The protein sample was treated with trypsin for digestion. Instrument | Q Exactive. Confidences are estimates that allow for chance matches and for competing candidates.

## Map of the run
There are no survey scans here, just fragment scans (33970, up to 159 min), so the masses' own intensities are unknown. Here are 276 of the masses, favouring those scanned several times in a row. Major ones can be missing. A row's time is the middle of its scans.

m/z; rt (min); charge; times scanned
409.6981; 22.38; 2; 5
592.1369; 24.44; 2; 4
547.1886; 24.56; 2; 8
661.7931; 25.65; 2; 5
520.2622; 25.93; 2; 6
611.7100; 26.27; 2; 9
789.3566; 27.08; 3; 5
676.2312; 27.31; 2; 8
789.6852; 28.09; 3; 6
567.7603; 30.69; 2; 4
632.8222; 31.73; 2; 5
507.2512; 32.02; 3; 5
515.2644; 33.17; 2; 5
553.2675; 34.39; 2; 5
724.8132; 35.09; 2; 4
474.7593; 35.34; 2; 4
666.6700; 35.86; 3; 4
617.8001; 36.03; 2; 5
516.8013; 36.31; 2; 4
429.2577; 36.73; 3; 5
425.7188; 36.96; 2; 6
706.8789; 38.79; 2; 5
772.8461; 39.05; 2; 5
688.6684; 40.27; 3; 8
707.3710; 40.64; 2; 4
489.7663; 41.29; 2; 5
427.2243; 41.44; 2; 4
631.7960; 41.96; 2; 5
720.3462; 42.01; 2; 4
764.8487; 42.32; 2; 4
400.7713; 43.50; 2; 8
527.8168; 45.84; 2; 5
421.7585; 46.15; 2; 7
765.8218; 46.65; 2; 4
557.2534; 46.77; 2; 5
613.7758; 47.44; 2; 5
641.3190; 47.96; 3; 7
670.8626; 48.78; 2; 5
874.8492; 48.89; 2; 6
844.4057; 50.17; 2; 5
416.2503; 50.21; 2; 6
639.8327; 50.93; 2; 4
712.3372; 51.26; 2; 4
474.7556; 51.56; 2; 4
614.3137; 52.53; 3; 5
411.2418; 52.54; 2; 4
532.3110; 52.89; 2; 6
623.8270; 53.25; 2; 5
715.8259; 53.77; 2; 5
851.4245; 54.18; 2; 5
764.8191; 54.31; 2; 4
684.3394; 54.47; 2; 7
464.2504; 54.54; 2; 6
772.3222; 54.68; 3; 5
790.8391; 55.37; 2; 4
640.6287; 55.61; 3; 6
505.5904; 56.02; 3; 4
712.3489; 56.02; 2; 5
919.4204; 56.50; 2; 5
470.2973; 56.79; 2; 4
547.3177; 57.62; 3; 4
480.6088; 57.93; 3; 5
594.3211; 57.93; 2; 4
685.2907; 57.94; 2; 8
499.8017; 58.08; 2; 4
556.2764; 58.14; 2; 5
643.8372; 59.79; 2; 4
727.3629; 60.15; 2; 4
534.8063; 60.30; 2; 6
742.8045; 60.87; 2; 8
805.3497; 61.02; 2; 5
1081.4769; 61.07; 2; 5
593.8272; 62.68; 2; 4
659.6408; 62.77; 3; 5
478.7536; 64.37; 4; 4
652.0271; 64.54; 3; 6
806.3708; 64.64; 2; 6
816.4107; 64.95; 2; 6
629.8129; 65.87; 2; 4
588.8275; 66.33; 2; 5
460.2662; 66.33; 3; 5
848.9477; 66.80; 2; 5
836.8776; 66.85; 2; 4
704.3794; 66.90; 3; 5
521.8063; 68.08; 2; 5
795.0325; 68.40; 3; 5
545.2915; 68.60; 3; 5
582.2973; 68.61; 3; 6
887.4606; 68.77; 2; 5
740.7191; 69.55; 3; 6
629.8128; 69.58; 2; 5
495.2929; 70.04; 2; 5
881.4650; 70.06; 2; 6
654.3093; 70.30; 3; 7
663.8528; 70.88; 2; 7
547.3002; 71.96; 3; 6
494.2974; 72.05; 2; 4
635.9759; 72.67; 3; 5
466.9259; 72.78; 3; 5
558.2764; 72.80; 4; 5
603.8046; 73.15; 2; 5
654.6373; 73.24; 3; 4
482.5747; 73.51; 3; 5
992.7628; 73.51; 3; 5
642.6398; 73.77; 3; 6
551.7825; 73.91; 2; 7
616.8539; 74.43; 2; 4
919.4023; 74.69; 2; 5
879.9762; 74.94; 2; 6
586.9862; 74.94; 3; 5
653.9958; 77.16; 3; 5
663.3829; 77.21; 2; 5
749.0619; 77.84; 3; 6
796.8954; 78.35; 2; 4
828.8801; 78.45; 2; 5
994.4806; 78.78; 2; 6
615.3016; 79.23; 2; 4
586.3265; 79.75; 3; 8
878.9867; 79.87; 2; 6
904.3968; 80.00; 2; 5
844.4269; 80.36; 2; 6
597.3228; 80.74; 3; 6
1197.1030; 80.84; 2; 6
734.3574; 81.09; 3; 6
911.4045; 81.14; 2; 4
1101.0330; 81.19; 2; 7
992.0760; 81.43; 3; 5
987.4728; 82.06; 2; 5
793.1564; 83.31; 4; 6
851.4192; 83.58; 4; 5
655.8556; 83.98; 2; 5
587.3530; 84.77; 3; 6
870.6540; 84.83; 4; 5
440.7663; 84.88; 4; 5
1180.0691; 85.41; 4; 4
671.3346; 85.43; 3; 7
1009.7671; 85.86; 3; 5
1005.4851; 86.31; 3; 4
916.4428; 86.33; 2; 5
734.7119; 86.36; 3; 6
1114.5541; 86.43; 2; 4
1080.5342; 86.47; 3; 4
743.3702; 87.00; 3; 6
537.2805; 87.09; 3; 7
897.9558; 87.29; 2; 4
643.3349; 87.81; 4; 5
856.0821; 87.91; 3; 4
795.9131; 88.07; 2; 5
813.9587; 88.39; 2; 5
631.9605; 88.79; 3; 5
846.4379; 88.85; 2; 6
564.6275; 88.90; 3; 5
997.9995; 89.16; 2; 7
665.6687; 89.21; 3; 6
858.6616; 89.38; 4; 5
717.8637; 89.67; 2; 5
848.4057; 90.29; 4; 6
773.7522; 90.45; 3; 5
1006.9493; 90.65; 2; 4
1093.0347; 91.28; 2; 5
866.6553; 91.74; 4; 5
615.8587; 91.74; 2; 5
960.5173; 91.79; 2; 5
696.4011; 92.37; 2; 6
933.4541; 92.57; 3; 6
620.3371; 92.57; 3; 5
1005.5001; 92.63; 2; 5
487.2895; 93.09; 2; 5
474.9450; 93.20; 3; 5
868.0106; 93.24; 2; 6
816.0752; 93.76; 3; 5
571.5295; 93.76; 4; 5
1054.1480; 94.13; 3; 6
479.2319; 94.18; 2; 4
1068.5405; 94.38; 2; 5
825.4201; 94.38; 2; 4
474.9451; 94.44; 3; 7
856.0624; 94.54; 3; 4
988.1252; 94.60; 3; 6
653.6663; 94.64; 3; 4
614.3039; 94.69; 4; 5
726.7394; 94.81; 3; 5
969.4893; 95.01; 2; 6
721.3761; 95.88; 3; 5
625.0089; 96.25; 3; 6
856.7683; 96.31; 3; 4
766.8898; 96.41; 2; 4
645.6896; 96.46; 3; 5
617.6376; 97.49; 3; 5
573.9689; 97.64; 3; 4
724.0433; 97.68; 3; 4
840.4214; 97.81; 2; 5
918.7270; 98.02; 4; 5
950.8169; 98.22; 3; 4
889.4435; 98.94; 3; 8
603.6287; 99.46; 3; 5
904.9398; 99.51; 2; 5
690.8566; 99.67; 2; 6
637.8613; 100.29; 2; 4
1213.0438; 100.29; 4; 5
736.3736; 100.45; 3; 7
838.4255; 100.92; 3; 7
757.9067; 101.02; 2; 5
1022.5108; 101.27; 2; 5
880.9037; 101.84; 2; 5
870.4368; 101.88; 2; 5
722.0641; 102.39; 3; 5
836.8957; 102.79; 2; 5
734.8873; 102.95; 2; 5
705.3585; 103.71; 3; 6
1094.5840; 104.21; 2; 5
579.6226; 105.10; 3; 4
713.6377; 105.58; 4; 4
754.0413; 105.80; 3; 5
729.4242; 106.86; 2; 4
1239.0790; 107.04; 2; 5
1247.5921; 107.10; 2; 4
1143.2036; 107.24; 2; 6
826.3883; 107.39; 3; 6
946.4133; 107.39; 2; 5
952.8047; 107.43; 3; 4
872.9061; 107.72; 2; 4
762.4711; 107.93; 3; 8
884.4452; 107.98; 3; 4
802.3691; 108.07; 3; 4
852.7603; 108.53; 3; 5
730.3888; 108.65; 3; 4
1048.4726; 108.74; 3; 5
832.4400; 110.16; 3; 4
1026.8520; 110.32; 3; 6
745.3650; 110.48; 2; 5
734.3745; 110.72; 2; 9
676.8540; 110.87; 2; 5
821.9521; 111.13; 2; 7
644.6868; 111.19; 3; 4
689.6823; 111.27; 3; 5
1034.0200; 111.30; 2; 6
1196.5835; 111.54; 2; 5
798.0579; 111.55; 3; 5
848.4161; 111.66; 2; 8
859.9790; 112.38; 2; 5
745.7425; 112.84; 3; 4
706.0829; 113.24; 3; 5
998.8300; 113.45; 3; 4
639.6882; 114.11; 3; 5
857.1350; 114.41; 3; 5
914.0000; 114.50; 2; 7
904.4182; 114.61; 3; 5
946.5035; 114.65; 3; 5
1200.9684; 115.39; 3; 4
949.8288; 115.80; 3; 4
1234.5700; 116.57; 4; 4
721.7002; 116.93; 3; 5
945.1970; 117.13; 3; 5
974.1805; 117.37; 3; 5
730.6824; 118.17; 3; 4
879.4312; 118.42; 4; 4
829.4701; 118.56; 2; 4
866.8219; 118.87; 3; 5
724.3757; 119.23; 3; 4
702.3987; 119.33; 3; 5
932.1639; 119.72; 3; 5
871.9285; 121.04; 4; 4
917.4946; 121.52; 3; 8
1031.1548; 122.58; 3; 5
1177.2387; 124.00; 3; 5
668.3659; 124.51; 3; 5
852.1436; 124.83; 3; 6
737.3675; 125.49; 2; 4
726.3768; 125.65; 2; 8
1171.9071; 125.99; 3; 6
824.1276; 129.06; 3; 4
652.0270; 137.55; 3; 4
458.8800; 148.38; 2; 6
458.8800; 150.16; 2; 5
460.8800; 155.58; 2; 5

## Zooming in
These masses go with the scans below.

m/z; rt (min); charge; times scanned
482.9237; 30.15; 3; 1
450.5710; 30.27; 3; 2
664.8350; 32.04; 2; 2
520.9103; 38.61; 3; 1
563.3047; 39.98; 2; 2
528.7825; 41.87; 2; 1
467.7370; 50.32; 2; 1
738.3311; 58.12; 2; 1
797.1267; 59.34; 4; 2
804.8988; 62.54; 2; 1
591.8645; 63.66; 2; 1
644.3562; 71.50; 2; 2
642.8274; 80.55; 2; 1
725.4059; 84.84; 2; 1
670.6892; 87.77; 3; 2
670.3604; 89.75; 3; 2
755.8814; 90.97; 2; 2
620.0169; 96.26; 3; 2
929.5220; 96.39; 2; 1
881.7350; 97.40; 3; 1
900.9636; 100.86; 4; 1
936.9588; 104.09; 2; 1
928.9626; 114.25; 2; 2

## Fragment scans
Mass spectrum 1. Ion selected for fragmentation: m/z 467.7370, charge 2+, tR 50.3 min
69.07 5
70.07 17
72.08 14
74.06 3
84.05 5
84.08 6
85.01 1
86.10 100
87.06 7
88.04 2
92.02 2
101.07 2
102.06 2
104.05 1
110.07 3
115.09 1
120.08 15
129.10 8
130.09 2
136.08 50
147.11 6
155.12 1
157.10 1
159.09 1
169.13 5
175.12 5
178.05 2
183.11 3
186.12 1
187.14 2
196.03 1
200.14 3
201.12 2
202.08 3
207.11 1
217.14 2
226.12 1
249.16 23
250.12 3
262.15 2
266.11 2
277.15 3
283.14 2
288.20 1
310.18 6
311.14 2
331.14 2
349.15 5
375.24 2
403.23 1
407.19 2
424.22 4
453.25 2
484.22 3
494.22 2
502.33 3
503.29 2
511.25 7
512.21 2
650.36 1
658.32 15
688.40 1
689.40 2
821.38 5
Sequence: IYFSNYK, almost certain
Ion assignments:
| m/z | ion |
|---|---|
| 147.11 | y1 |
| 310.18 | y2 |
| 658.32 | y5 |
| 821.38 | y6 |
| 277.15 | b2 |
| 424.22 | b3 |
| 511.25 | b4 |
| 129.10 | y1-H2O |
| 130.09 | y1-NH3 |
| 407.19 | y3-NH3 |
| 494.22 | y4-NH3 |
| 249.16 | a2 |
| 202.08 | internal-SN |
| 283.14 | internal-YF-CO |
| 311.14 | internal-YF |
| 331.14 | internal-FSN-H2O |
| 349.15 | internal-FSN |
| 512.21 | internal-YFSN |
| 84.08 | Imm-K-NH3 |
| 86.10 | Imm-L/I |
| 87.06 | Imm-N |
| 120.08 | Imm-F |
| 136.08 | Imm-Y |

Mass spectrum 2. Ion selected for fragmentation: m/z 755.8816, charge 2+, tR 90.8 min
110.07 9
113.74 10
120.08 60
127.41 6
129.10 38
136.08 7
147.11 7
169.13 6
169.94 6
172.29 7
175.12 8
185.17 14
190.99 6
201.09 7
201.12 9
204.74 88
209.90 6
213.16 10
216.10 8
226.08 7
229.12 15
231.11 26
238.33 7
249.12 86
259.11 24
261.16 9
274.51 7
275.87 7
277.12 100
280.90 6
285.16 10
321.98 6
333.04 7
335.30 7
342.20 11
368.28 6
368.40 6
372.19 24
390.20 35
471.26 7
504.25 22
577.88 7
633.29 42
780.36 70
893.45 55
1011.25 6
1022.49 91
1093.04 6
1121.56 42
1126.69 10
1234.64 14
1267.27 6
Sequence: EFLVEIFENQSR, almost certain
Ion assignments:
| m/z | ion |
|---|---|
| 175.12 | y1 |
| 504.25 | y4 |
| 633.29 | y5 |
| 780.36 | y6 |
| 893.45 | y7 |
| 1022.49 | y8 |
| 1234.64 | y10 |
| 277.12 | b2 |
| 390.20 | b3 |
| 1121.56 | b9 |
| 259.11 | b2-H2O |
| 372.19 | b3-H2O |
| 471.26 | b4-H2O |
| 249.12 | a2 |
| 185.17 | internal-LV-CO |
| 201.12 | internal-VE-CO |
| 213.16 | internal-LV |
| 216.10 | internal-QS |
| 229.12 | internal-VE |
| 261.16 | internal-FL |
| 342.20 | internal-LVE |
| 120.08 | Imm-F |

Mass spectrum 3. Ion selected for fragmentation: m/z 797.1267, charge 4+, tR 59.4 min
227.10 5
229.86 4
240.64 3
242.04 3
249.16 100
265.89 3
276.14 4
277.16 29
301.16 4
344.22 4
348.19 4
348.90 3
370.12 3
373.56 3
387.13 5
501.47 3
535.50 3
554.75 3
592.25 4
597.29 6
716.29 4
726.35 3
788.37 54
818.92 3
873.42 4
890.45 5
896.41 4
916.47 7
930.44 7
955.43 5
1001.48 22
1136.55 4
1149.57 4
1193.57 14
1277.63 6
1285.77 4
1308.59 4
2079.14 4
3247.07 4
Sequence: LYASGRPEQFQPEC(cam)TLDGGYKPVQC(cam)ER, highly likely
Ion assignments:
| m/z | ion |
|---|---|
| 592.25 | y4 |
| 788.37 | y6 |
| 916.47 | y7 |
| 1136.55 | y9 |
| 1193.57 | y10 |
| 597.29 | y10++ |
| 1308.59 | y11 |
| 277.16 | b2 |
| 348.19 | b3 |
| 1149.57 | b10 |
| 1277.63 | b11 |
| 930.44 | b16-H2O++ |
| 249.16 | a2 |
| 227.10 | internal-PE |
| 276.14 | internal-QF |
| 301.16 | internal-SGR |
| 387.13 | internal-PEC(cam) |
| 716.29 | internal-PEC(cam)TLD |

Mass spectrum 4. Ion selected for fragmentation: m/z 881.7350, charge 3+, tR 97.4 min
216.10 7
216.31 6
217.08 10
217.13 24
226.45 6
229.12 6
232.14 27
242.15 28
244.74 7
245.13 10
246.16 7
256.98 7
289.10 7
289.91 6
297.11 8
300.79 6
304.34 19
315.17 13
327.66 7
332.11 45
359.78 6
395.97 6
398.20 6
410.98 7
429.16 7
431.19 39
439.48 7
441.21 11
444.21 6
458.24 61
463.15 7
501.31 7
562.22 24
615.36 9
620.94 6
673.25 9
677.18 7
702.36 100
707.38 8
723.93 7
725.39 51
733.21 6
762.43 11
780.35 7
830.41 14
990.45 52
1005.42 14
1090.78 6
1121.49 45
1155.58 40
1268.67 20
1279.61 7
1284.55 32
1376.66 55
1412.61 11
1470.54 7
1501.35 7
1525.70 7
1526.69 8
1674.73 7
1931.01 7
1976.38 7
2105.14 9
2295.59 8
Sequence: TDDMVESQVILQYMC(cam)QPFPEGR, almost certain
Ion assignments:
| m/z | ion |
|---|---|
| 232.14 | y2 |
| 458.24 | y4 |
| 702.36 | y6 |
| 830.41 | y7 |
| 990.45 | y8 |
| 1121.49 | y9 |
| 1284.55 | y10 |
| 1412.61 | y11 |
| 1525.70 | y12 |
| 217.08 | b2 |
| 332.11 | b3 |
| 463.15 | b4 |
| 562.22 | b5 |
| 1005.42 | b9 |
| 441.21 | y4-NH3 |
| 673.25 | b6-H2O |
| 216.10 | internal-SQ |
| 217.13 | internal-PF-CO |
| 229.12 | internal-VE |
| 242.15 | internal-LQ |
| 245.13 | internal-PF |
| 289.10 | internal-C(cam)Q |
| 315.17 | internal-SQV |
| 431.19 | internal-FPEG |
| 444.21 | internal-VESQ |
| 1526.69 | y12 13C |

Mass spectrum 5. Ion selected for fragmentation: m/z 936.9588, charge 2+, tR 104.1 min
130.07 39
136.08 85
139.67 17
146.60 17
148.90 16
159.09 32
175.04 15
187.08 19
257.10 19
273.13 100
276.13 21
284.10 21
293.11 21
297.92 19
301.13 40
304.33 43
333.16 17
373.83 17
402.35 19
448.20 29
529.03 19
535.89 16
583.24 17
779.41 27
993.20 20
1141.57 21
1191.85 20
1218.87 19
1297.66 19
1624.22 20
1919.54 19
Sequence: NWFQGVTFNPM(ox)QLFK, highly likely
Ion assignments:
| m/z | ion |
|---|---|
| 779.41 | y6 |
| 1141.57 | y9 |
| 1297.66 | y11 |
| 301.13 | b2 |
| 448.20 | b3 |
| 284.10 | b2-NH3 |
| 273.13 | a2 |
| 333.16 | internal-FQG |
| 159.09 | Imm-W |

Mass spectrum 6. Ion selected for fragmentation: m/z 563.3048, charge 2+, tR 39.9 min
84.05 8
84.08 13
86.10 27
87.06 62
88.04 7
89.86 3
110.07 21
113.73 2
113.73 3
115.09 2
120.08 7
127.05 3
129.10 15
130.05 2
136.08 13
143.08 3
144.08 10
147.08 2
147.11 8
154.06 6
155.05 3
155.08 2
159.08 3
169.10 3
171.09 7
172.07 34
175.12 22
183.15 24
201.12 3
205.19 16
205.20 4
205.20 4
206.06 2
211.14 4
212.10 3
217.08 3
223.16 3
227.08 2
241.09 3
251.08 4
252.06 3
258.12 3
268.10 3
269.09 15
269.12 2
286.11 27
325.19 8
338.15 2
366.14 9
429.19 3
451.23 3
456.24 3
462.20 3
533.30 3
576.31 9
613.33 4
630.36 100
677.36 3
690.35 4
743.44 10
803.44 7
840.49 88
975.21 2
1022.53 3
Sequence: NGNPIPGTTVR, almost certain
Ion assignments:
| m/z | ion |
|---|---|
| 175.12 | y1 |
| 533.30 | y5 |
| 630.36 | y6 |
| 743.44 | y7 |
| 840.49 | y8 |
| 172.07 | b2 |
| 286.11 | b3 |
| 613.33 | y6-NH3 |
| 154.06 | b2-H2O |
| 155.05 | b2-NH3 |
| 268.10 | b3-H2O |
| 269.09 | b3-NH3 |
| 366.14 | b4-NH3 |
| 87.06 | a1 |
| 144.08 | a2 |
| 258.12 | a3 |
| 155.08 | internal-PG |
| 159.08 | internal-GT |
| 183.15 | internal-PI-CO |
| 201.12 | internal-TV |
| 211.14 | internal-PI |
| 212.10 | internal-NP |
| 269.12 | internal-GNP |
| 325.19 | internal-NPI |
| 456.24 | internal-PGTTV |
| 86.10 | Imm-L/I |

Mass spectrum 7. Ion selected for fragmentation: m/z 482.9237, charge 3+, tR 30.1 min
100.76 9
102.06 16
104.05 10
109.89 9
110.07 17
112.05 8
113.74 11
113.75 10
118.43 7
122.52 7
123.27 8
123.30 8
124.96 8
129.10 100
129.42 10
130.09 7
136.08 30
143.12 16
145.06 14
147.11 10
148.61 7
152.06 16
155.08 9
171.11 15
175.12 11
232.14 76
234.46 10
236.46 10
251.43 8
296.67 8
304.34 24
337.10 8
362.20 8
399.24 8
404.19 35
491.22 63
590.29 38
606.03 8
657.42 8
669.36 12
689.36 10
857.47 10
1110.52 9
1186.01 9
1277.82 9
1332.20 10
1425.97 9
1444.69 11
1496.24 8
Sequence: KTSPTATAVVSGDGR, highly likely
Ion assignments:
| m/z | ion |
|---|---|
| 175.12 | y1 |
| 232.14 | y2 |
| 404.19 | y4 |
| 491.22 | y5 |
| 590.29 | y6 |
| 689.36 | y7 |
| 857.47 | b9 |
| 669.36 | b7-H2O |

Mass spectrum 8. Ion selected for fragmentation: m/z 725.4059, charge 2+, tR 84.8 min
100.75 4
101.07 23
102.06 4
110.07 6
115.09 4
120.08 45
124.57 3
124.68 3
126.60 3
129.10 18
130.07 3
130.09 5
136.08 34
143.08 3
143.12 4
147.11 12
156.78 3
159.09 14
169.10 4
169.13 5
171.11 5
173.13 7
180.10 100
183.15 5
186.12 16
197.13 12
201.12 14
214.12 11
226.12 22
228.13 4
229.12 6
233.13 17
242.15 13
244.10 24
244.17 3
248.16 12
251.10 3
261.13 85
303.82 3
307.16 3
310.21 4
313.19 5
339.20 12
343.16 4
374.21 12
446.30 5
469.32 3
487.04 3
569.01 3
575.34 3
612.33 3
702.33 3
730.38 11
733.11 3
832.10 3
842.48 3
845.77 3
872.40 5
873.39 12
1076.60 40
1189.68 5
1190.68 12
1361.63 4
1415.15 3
Sequence: IM(ox)LPQLYEVVTK, almost certain
Ion assignments:
| m/z | ion |
|---|---|
| 147.11 | y1 |
| 248.16 | y2 |
| 446.30 | y4 |
| 575.34 | y5 |
| 1076.60 | y9 |
| 1189.68 | y10 |
| 261.13 | b2 |
| 374.21 | b3 |
| 129.10 | y1-H2O |
| 130.09 | y1-NH3 |
| 197.13 | b2-CH4SO |
| 310.21 | b3-CH4SO |
| 233.13 | a2 |
| 339.20 | internal-LPQ |
| 730.38 | internal-PQLYEV |
| 101.07 | Imm-Q |
| 102.06 | Imm-E |
| 136.08 | Imm-Y |

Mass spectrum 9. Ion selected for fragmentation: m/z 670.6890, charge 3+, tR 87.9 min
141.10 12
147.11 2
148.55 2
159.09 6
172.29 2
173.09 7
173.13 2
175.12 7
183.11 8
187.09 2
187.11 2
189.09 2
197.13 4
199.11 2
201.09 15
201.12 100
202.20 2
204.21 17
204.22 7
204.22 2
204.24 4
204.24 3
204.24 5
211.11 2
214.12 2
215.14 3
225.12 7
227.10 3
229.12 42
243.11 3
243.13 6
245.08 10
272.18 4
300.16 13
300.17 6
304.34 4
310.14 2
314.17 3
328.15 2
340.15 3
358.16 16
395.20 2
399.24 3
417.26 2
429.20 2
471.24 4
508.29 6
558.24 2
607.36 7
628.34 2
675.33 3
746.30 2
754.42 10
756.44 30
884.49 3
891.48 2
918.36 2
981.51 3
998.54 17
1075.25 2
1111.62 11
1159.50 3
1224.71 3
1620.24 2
Sequence: DLAELDELLNQPEINRK, almost certain
Ion assignments:
| m/z | ion |
|---|---|
| 147.11 | y1 |
| 417.26 | y3 |
| 756.44 | y6 |
| 884.49 | y7 |
| 998.54 | y8 |
| 1111.62 | y9 |
| 1224.71 | y10 |
| 891.48 | y15++ |
| 229.12 | b2 |
| 300.16 | b3 |
| 429.20 | b4 |
| 981.51 | y8-NH3 |
| 211.11 | b2-H2O |
| 201.12 | a2 |
| 173.09 | internal-AE-CO |
| 199.11 | internal-PE-CO |
| 201.09 | internal-AE |
| 215.14 | internal-EL-CO |
| 225.12 | internal-EL-H2O |
| 227.10 | internal-PE |
| 243.11 | internal-NQ |
| 243.13 | internal-EL |
| 245.08 | internal-DE |
| 314.17 | internal-LAE |
| 340.15 | internal-ELD-H2O |
| 358.16 | internal-ELD |
| 471.24 | internal-LDEL |

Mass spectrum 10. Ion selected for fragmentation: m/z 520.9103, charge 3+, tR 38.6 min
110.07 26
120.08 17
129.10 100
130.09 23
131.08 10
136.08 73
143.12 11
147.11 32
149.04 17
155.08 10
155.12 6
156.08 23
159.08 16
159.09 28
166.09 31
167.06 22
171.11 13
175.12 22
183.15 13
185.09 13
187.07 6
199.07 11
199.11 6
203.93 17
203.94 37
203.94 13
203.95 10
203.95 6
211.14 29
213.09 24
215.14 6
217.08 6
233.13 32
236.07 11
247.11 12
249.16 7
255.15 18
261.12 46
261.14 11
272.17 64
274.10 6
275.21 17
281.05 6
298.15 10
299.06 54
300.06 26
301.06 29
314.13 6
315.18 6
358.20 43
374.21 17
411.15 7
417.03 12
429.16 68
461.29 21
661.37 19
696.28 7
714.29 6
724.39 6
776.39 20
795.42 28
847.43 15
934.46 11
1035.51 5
Sequence: PDTDPTSADAEWKK, almost certain
Ion assignments:
| m/z | ion |
|---|---|
| 147.11 | y1 |
| 275.21 | y2 |
| 461.29 | y3 |
| 661.37 | y5 |
| 776.39 | y6 |
| 847.43 | y7 |
| 934.46 | y8 |
| 1035.51 | y9 |
| 213.09 | b2 |
| 314.13 | b3 |
| 429.16 | b4 |
| 714.29 | b7 |
| 129.10 | y1-H2O |
| 130.09 | y1-NH3 |
| 411.15 | b4-H2O |
| 696.28 | b7-H2O |
| 185.09 | a2 |
| 274.10 | internal-SAD |
| 159.09 | Imm-W |

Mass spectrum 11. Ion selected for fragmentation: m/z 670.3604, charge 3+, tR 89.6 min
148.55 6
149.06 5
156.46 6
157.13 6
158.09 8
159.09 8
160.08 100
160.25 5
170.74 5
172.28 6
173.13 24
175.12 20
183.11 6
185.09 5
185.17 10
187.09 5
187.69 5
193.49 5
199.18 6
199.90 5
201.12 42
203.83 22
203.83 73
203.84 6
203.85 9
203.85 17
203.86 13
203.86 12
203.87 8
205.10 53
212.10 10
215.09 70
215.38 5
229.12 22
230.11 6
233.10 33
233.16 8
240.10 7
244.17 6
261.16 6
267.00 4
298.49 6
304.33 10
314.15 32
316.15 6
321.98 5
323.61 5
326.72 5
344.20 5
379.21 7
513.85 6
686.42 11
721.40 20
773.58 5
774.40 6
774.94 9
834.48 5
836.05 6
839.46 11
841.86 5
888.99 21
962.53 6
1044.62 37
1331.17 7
Sequence: MTVESFNRPLLSAALFGR, highly likely
Ion assignments:
| m/z | ion |
|---|---|
| 175.12 | y1 |
| 379.21 | y3 |
| 721.40 | y7 |
| 834.48 | y8 |
| 1044.62 | y10 |
| 774.94 | y14++ |
| 839.46 | y15++ |
| 888.99 | y16++ |
| 233.10 | b2 |
| 158.09 | y1-NH3 |
| 215.09 | b2-H2O |
| 314.15 | b3-H2O |
| 205.10 | a2 |
| 212.10 | internal-SAA-H2O |
| 230.11 | internal-SAA |
| 316.15 | internal-VES |

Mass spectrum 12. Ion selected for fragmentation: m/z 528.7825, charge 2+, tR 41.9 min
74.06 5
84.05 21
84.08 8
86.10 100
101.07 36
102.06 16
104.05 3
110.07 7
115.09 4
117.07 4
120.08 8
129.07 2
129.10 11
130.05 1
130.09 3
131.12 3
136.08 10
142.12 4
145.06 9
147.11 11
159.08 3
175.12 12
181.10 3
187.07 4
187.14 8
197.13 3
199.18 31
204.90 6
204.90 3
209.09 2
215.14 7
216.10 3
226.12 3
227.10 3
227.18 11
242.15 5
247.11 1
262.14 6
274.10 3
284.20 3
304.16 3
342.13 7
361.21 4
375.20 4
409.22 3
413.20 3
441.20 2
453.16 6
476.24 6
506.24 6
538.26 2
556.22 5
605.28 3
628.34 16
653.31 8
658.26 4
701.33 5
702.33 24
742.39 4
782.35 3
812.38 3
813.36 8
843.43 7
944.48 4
Sequence: ILQPEDVDK, almost certain
Ion assignments:
| m/z | ion |
|---|---|
| 147.11 | y1 |
| 262.14 | y2 |
| 361.21 | y3 |
| 476.24 | y4 |
| 605.28 | y5 |
| 702.33 | y6 |
| 227.18 | b2 |
| 129.10 | y1-H2O |
| 130.09 | y1-NH3 |
| 812.38 | y7-H2O |
| 813.36 | y7-NH3 |
| 199.18 | a2 |
| 342.13 | internal-PED |
| 441.20 | internal-PEDV |
| 556.22 | internal-PEDVD |
| 84.05 | Imm-E-H2O |
| 84.08 | Imm-K-NH3 |
| 86.10 | Imm-L/I |
| 101.07 | Imm-Q |
| 102.06 | Imm-E |

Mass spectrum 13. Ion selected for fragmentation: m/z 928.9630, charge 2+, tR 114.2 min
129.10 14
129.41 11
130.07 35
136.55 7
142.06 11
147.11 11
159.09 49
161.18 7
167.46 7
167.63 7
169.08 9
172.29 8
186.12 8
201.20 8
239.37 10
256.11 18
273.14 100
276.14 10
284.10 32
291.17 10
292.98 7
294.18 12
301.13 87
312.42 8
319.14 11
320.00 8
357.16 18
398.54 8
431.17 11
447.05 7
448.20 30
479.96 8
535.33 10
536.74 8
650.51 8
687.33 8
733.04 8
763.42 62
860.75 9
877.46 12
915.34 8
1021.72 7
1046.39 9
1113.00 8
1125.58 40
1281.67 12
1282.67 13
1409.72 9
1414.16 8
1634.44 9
Against scan 5, this peptide measures about 15.99 Da lighter. Shared peaks include that scan's b2 and b3. Shifted by that mass: that scan's y6 to 763.42, y9 to 1125.58, y11 to 1281.67.
Sequence: NWFQGVTFNPMQLFK, almost certain
Ion assignments:
| m/z | ion |
|---|---|
| 147.11 | y1 |
| 294.18 | y2 |
| 535.33 | y4 |
| 763.42 | y6 |
| 877.46 | y7 |
| 1125.58 | y9 |
| 1281.67 | y11 |
| 1409.72 | y12 |
| 301.13 | b2 |
| 448.20 | b3 |
| 129.10 | y1-H2O |
| 284.10 | b2-NH3 |
| 431.17 | b3-NH3 |
| 273.14 | a2 |
| 276.14 | internal-FQ |
| 357.16 | internal-PMQ |
| 159.09 | Imm-W |
| 1282.67 | y11 13C |

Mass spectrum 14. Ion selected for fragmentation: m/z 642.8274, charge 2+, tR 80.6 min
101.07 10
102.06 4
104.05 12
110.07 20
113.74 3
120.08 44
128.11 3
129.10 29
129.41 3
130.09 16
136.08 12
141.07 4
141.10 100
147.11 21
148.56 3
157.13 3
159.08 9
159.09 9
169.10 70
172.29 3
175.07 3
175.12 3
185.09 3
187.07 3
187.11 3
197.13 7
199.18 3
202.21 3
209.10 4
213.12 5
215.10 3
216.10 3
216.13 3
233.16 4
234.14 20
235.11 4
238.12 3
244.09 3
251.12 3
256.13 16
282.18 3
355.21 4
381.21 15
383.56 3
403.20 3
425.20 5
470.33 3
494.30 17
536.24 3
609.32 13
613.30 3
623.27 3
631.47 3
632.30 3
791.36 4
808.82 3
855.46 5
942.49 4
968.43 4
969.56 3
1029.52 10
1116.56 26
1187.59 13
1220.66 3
Sequence: PASSSFVDLFSK, almost certain
Ion assignments:
| m/z | ion |
|---|---|
| 147.11 | y1 |
| 234.14 | y2 |
| 381.21 | y3 |
| 494.30 | y4 |
| 609.32 | y5 |
| 855.46 | y7 |
| 942.49 | y8 |
| 1029.52 | y9 |
| 1116.56 | y10 |
| 1187.59 | y11 |
| 169.10 | b2 |
| 256.13 | b3 |
| 791.36 | b8 |
| 129.10 | y1-H2O |
| 130.09 | y1-NH3 |
| 216.13 | y2-H2O |
| 238.12 | b3-H2O |
| 141.10 | a2 |
| 141.07 | internal-AS-H2O |
| 159.08 | internal-AS |
| 175.07 | internal-SS |
| 187.11 | internal-VD-CO |
| 215.10 | internal-VD |
| 235.11 | internal-SF |
| 120.08 | Imm-F |

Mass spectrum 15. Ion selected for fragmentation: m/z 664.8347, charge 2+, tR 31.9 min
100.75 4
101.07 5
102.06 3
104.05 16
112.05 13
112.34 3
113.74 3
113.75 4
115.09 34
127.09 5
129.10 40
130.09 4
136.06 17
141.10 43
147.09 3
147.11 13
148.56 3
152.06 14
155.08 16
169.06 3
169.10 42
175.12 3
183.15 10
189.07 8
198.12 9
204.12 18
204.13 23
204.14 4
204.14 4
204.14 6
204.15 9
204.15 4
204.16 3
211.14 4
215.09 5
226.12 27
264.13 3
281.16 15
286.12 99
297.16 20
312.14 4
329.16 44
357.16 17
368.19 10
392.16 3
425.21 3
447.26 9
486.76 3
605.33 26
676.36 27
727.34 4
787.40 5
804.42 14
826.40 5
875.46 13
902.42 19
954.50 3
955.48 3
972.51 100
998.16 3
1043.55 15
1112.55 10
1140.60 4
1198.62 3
Sequence: MGPAPAQAGTSNVK, almost certain
Ion assignments:
| m/z | ion |
|---|---|
| 147.11 | y1 |
| 447.26 | y4 |
| 605.33 | y6 |
| 676.36 | y7 |
| 804.42 | y8 |
| 875.46 | y9 |
| 972.51 | y10 |
| 486.76 | y10++ |
| 1043.55 | y11 |
| 1140.60 | y12 |
| 189.07 | b2 |
| 286.12 | b3 |
| 357.16 | b4 |
| 129.10 | y1-H2O |
| 130.09 | y1-NH3 |
| 787.40 | y8-NH3 |
| 954.50 | y10-H2O |
| 955.48 | y10-NH3 |
| 329.16 | a4 |
| 127.09 | internal-GP-CO |
| 141.10 | internal-PA-CO |
| 155.08 | internal-GP |
| 169.10 | internal-PA |
| 226.12 | internal-GPA |
| 297.16 | internal-PAQ |
| 368.19 | internal-APAQ |
| 425.21 | internal-PAQAG |
| 101.07 | Imm-Q |
| 104.05 | Imm-M |

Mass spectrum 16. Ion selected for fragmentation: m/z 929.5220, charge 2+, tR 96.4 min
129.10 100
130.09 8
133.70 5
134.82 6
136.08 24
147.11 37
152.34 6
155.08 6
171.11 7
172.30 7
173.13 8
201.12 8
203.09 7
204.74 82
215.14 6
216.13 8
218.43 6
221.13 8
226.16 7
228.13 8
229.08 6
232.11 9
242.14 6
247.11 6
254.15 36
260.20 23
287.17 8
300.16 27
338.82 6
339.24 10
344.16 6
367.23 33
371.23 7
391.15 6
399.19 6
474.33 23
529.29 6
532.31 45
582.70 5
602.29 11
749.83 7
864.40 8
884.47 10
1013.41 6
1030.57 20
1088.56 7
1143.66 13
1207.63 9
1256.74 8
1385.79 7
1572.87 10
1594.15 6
Sequence: ASKWELLNLDVDTILK, almost certain
Ion assignments:
| m/z | ion |
|---|---|
| 147.11 | y1 |
| 260.20 | y2 |
| 474.33 | y4 |
| 1030.57 | y9 |
| 1143.66 | y10 |
| 1256.74 | y11 |
| 1385.79 | y12 |
| 287.17 | b3 |
| 602.29 | b5 |
| 129.10 | y1-H2O |
| 130.09 | y1-NH3 |

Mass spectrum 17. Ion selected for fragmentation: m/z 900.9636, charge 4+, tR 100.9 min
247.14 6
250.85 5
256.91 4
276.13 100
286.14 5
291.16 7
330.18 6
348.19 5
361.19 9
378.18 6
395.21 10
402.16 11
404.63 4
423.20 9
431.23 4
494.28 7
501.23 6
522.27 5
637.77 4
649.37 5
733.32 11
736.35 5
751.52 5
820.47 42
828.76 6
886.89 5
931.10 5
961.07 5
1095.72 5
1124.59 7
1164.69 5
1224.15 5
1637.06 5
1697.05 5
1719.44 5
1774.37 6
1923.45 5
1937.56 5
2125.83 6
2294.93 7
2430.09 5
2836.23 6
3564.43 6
Sequence: GFAFVTMSDQAVVDTILEHRPHTIDGQTVFLR, about even
Ion assignments:
| m/z | ion |
|---|---|
| 820.47 | y7 |
| 1124.59 | y19++ |
| 276.13 | b3 |
| 423.20 | b4 |
| 522.27 | b5 |
| 736.35 | b7-H2O |
| 395.21 | a4 |
| 494.28 | a5 |
| 247.14 | internal-FV |
| 286.14 | internal-IDG |
| 330.18 | internal-FVT-H2O |
| 348.19 | internal-FVT |
| 402.16 | internal-SDQA |

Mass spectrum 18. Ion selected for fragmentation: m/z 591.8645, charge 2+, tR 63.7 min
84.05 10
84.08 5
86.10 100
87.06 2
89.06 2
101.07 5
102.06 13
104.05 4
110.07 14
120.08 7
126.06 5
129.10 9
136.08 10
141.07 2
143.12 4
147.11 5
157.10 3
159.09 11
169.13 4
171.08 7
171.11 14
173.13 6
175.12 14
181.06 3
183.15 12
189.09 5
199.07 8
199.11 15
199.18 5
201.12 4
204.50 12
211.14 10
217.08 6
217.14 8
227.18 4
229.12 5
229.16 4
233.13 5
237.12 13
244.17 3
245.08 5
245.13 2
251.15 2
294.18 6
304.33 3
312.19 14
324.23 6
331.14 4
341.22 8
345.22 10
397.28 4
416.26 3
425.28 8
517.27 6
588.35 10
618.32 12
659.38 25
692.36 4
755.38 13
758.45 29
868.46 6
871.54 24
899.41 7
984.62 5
Sequence: TPILVATAVAAR, almost certain
Ion assignments:
| m/z | ion |
|---|---|
| 175.12 | y1 |
| 416.26 | y4 |
| 588.35 | y6 |
| 659.38 | y7 |
| 758.45 | y8 |
| 871.54 | y9 |
| 984.62 | y10 |
| 199.11 | b2 |
| 312.19 | b3 |
| 425.28 | b4 |
| 294.18 | b3-H2O |
| 171.11 | a2 |
| 397.28 | a4 |
| 183.15 | internal-PI-CO |
| 199.18 | internal-IL-CO |
| 211.14 | internal-PI |
| 227.18 | internal-IL |
| 324.23 | internal-PIL |
| 86.10 | Imm-L/I |

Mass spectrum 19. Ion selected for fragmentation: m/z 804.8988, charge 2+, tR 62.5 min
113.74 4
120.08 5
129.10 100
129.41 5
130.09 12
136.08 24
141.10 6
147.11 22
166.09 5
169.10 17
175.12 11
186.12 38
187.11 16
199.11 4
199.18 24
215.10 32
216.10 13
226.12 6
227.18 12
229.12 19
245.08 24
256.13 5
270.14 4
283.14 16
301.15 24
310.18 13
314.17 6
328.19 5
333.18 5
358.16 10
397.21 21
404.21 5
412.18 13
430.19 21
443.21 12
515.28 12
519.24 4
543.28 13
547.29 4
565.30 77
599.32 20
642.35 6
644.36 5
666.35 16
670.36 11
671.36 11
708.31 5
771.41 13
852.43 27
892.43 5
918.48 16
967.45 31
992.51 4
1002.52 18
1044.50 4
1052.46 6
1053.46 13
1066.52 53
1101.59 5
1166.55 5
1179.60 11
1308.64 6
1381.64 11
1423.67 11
Sequence: GKDEIVDWTPASYK, almost certain
Ion assignments:
| m/z | ion |
|---|---|
| 147.11 | y1 |
| 310.18 | y2 |
| 397.21 | y3 |
| 565.30 | y5 |
| 666.35 | y6 |
| 852.43 | y7 |
| 967.45 | y8 |
| 1066.52 | y9 |
| 1179.60 | y10 |
| 1308.64 | y11 |
| 1423.67 | y12 |
| 186.12 | b2 |
| 301.15 | b3 |
| 430.19 | b4 |
| 543.28 | b5 |
| 642.35 | b6 |
| 1044.50 | b9 |
| 129.10 | y1-H2O |
| 130.09 | y1-NH3 |
| 547.29 | y5-H2O |
| 169.10 | b2-NH3 |
| 283.14 | b3-H2O |
| 412.18 | b4-H2O |
| 515.28 | a5 |
| 187.11 | internal-VD-CO |
| 199.11 | internal-TP |
| 215.10 | internal-VD |
| 245.08 | internal-DE |
| 256.13 | internal-PAS |
| 270.14 | internal-TPA |
| 328.19 | internal-IVD |
| 358.16 | internal-DEI |
| 136.08 | Imm-Y |

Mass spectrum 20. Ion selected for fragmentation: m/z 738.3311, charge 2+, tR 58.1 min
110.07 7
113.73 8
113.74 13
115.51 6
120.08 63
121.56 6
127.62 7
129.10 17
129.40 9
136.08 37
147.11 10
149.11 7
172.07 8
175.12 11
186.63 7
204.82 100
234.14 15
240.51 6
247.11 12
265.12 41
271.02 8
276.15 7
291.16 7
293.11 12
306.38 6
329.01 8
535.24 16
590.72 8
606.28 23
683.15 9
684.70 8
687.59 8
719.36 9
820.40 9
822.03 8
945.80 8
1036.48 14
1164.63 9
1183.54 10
Sequence: EYFDTTLAADDSK, almost certain
Ion assignments:
| m/z | ion |
|---|---|
| 147.11 | y1 |
| 234.14 | y2 |
| 535.24 | y5 |
| 606.28 | y6 |
| 719.36 | y7 |
| 820.40 | y8 |
| 1036.48 | y10 |
| 1183.54 | y11 |
| 293.11 | b2 |
| 129.10 | y1-H2O |
| 265.12 | a2 |
| 120.08 | Imm-F |
| 136.08 | Imm-Y |

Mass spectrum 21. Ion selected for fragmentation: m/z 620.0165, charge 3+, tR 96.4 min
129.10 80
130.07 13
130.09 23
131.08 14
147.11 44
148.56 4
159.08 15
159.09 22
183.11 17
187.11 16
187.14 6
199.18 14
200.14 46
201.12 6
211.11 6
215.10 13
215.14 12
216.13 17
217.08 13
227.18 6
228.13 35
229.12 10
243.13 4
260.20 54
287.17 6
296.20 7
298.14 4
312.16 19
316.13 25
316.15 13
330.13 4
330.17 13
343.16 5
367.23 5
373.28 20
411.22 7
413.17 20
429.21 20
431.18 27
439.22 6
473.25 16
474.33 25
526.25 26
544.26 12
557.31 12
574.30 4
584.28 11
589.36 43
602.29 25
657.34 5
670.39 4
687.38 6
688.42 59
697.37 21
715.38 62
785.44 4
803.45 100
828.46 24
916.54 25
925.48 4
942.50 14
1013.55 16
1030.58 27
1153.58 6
The same neutral mass as scan 16, at another charge and at about the same time. Recurring here: scan 16's b3, b5, y1, y2, y4 and y9.
Sequence: ASKWELLNLDVDTILK, almost certain
Ion assignments:
| m/z | ion |
|---|---|
| 147.11 | y1 |
| 260.20 | y2 |
| 373.28 | y3 |
| 187.14 | y3++ |
| 474.33 | y4 |
| 589.36 | y5 |
| 688.42 | y6 |
| 803.45 | y7 |
| 916.54 | y8 |
| 1030.58 | y9 |
| 159.08 | b2 |
| 287.17 | b3 |
| 473.25 | b4 |
| 602.29 | b5 |
| 715.38 | b6 |
| 828.46 | b7 |
| 942.50 | b8 |
| 129.10 | y1-H2O |
| 130.09 | y1-NH3 |
| 785.44 | y7-H2O |
| 1013.55 | y9-NH3 |
| 584.28 | b5-H2O |
| 697.37 | b6-H2O |
| 925.48 | b8-NH3 |
| 1153.58 | b10-NH3 |
| 131.08 | a2 |
| 574.30 | a5 |
| 687.38 | a6 |
| 187.11 | internal-DV-CO |
| 199.18 | internal-LL-CO |
| 200.14 | internal-LN-CO |
| 201.12 | internal-LD-CO |
| 215.10 | internal-DV |
| 215.14 | internal-TI |
| 216.13 | internal-SK |
| 217.08 | internal-DT |
| 227.18 | internal-LL |
| 228.13 | internal-LN |
| 229.12 | internal-LD |
| 243.13 | internal-EL |
| 298.14 | internal-VDT-H2O |
| 312.16 | internal-DTI-H2O |
| 316.13 | internal-WE |
| 316.15 | internal-VDT |
| 330.13 | internal-DVD |
| 330.17 | internal-DTI |
| 343.16 | internal-NLD |
| 429.21 | internal-WEL |
| 431.18 | internal-DVDT |
| 557.31 | internal-KWEL |
| 159.09 | Imm-W |

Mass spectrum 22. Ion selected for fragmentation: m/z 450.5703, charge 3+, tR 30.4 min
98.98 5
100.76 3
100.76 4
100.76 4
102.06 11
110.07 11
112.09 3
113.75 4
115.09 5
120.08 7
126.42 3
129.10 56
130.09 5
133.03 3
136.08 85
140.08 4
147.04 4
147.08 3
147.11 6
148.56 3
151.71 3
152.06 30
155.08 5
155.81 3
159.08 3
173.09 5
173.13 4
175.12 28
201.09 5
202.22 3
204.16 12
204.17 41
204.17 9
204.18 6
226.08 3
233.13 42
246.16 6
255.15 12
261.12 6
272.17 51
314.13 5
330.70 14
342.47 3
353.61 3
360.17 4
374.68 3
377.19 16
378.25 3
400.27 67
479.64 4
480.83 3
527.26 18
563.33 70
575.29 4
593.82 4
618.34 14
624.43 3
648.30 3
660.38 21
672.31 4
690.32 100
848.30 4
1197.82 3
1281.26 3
Sequence: YGRPTDPYKPR, almost certain
Ion assignments:
| m/z | ion |
|---|---|
| 175.12 | y1 |
| 272.17 | y2 |
| 400.27 | y3 |
| 563.33 | y4 |
| 660.38 | y5 |
| 330.70 | y5++ |
| 593.82 | y10++ |
| 377.19 | b3 |
| 575.29 | b5 |
| 690.32 | b6 |
| 255.15 | y2-NH3 |
| 360.17 | b3-NH3 |
| 672.31 | b6-H2O |
| 233.13 | internal-PY-CO |
| 261.12 | internal-PY |
| 314.13 | internal-PTD |
| 112.09 | Imm-R-NH3 |
| 136.08 | Imm-Y |

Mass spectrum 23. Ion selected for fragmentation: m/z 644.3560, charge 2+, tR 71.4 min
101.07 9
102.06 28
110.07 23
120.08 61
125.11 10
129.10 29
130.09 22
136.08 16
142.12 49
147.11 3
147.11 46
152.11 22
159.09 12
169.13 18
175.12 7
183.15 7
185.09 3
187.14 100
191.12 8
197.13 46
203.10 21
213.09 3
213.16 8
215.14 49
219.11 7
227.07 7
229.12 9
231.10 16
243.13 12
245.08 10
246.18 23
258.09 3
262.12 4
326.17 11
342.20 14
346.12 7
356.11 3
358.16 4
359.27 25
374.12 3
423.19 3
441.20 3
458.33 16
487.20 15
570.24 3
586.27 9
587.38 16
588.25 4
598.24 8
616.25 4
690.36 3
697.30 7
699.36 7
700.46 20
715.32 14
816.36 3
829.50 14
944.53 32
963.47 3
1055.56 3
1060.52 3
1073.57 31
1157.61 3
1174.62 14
Sequence: LTEDELEVIVK, almost certain
Ion assignments:
| m/z | ion |
|---|---|
| 147.11 | y1 |
| 246.18 | y2 |
| 359.27 | y3 |
| 458.33 | y4 |
| 587.38 | y5 |
| 700.46 | y6 |
| 829.50 | y7 |
| 944.53 | y8 |
| 1073.57 | y9 |
| 1174.62 | y10 |
| 215.14 | b2 |
| 588.25 | b5 |
| 129.10 | y1-H2O |
| 130.09 | y1-NH3 |
| 1055.56 | y9-H2O |
| 197.13 | b2-H2O |
| 326.17 | b3-H2O |
| 441.20 | b4-H2O |
| 570.24 | b5-H2O |
| 187.14 | a2 |
| 203.10 | internal-TE-CO |
| 213.09 | internal-TE-H2O |
| 213.16 | internal-VI |
| 227.07 | internal-ED-H2O |
| 229.12 | internal-EV |
| 231.10 | internal-TE |
| 243.13 | internal-EL |
| 245.08 | internal-ED |
| 342.20 | internal-LEV |
| 346.12 | internal-TED |
| 356.11 | internal-EDE-H2O |
| 358.16 | internal-DEL |
| 374.12 | internal-EDE |
| 487.20 | internal-EDEL |
| 102.06 | Imm-E |

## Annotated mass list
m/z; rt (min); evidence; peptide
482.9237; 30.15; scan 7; KTSPTATAVVSGDGR
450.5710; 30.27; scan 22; YGRPTDPYKPR
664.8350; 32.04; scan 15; MGPAPAQAGTSNVK
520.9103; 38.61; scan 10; PDTDPTSADAEWKK
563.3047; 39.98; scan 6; NGNPIPGTTVR
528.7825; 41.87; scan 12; ILQPEDVDK
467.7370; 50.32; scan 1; IYFSNYK
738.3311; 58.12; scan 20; EYFDTTLAADDSK
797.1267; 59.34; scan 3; LYASGRPEQFQPEC(cam)TLDGGYKPVQC(cam)ER
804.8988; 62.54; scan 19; GKDEIVDWTPASYK
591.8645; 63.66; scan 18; TPILVATAVAAR
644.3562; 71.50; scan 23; LTEDELEVIVK
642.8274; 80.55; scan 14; PASSSFVDLFSK
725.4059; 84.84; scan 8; IM(ox)LPQLYEVVTK
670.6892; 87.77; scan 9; DLAELDELLNQPEINRK
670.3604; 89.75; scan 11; MTVESFNRPLLSAALFGR
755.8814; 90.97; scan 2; EFLVEIFENQSR
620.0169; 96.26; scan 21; ASKWELLNLDVDTILK
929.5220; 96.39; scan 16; ASKWELLNLDVDTILK
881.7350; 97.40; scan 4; TDDMVESQVILQYMC(cam)QPFPEGR
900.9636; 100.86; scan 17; GFAFVTMSDQAVVDTILEHRPHTIDGQTVFLR (uncertain)
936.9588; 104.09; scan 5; NWFQGVTFNPM(ox)QLFK
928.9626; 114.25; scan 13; NWFQGVTFNPMQLFK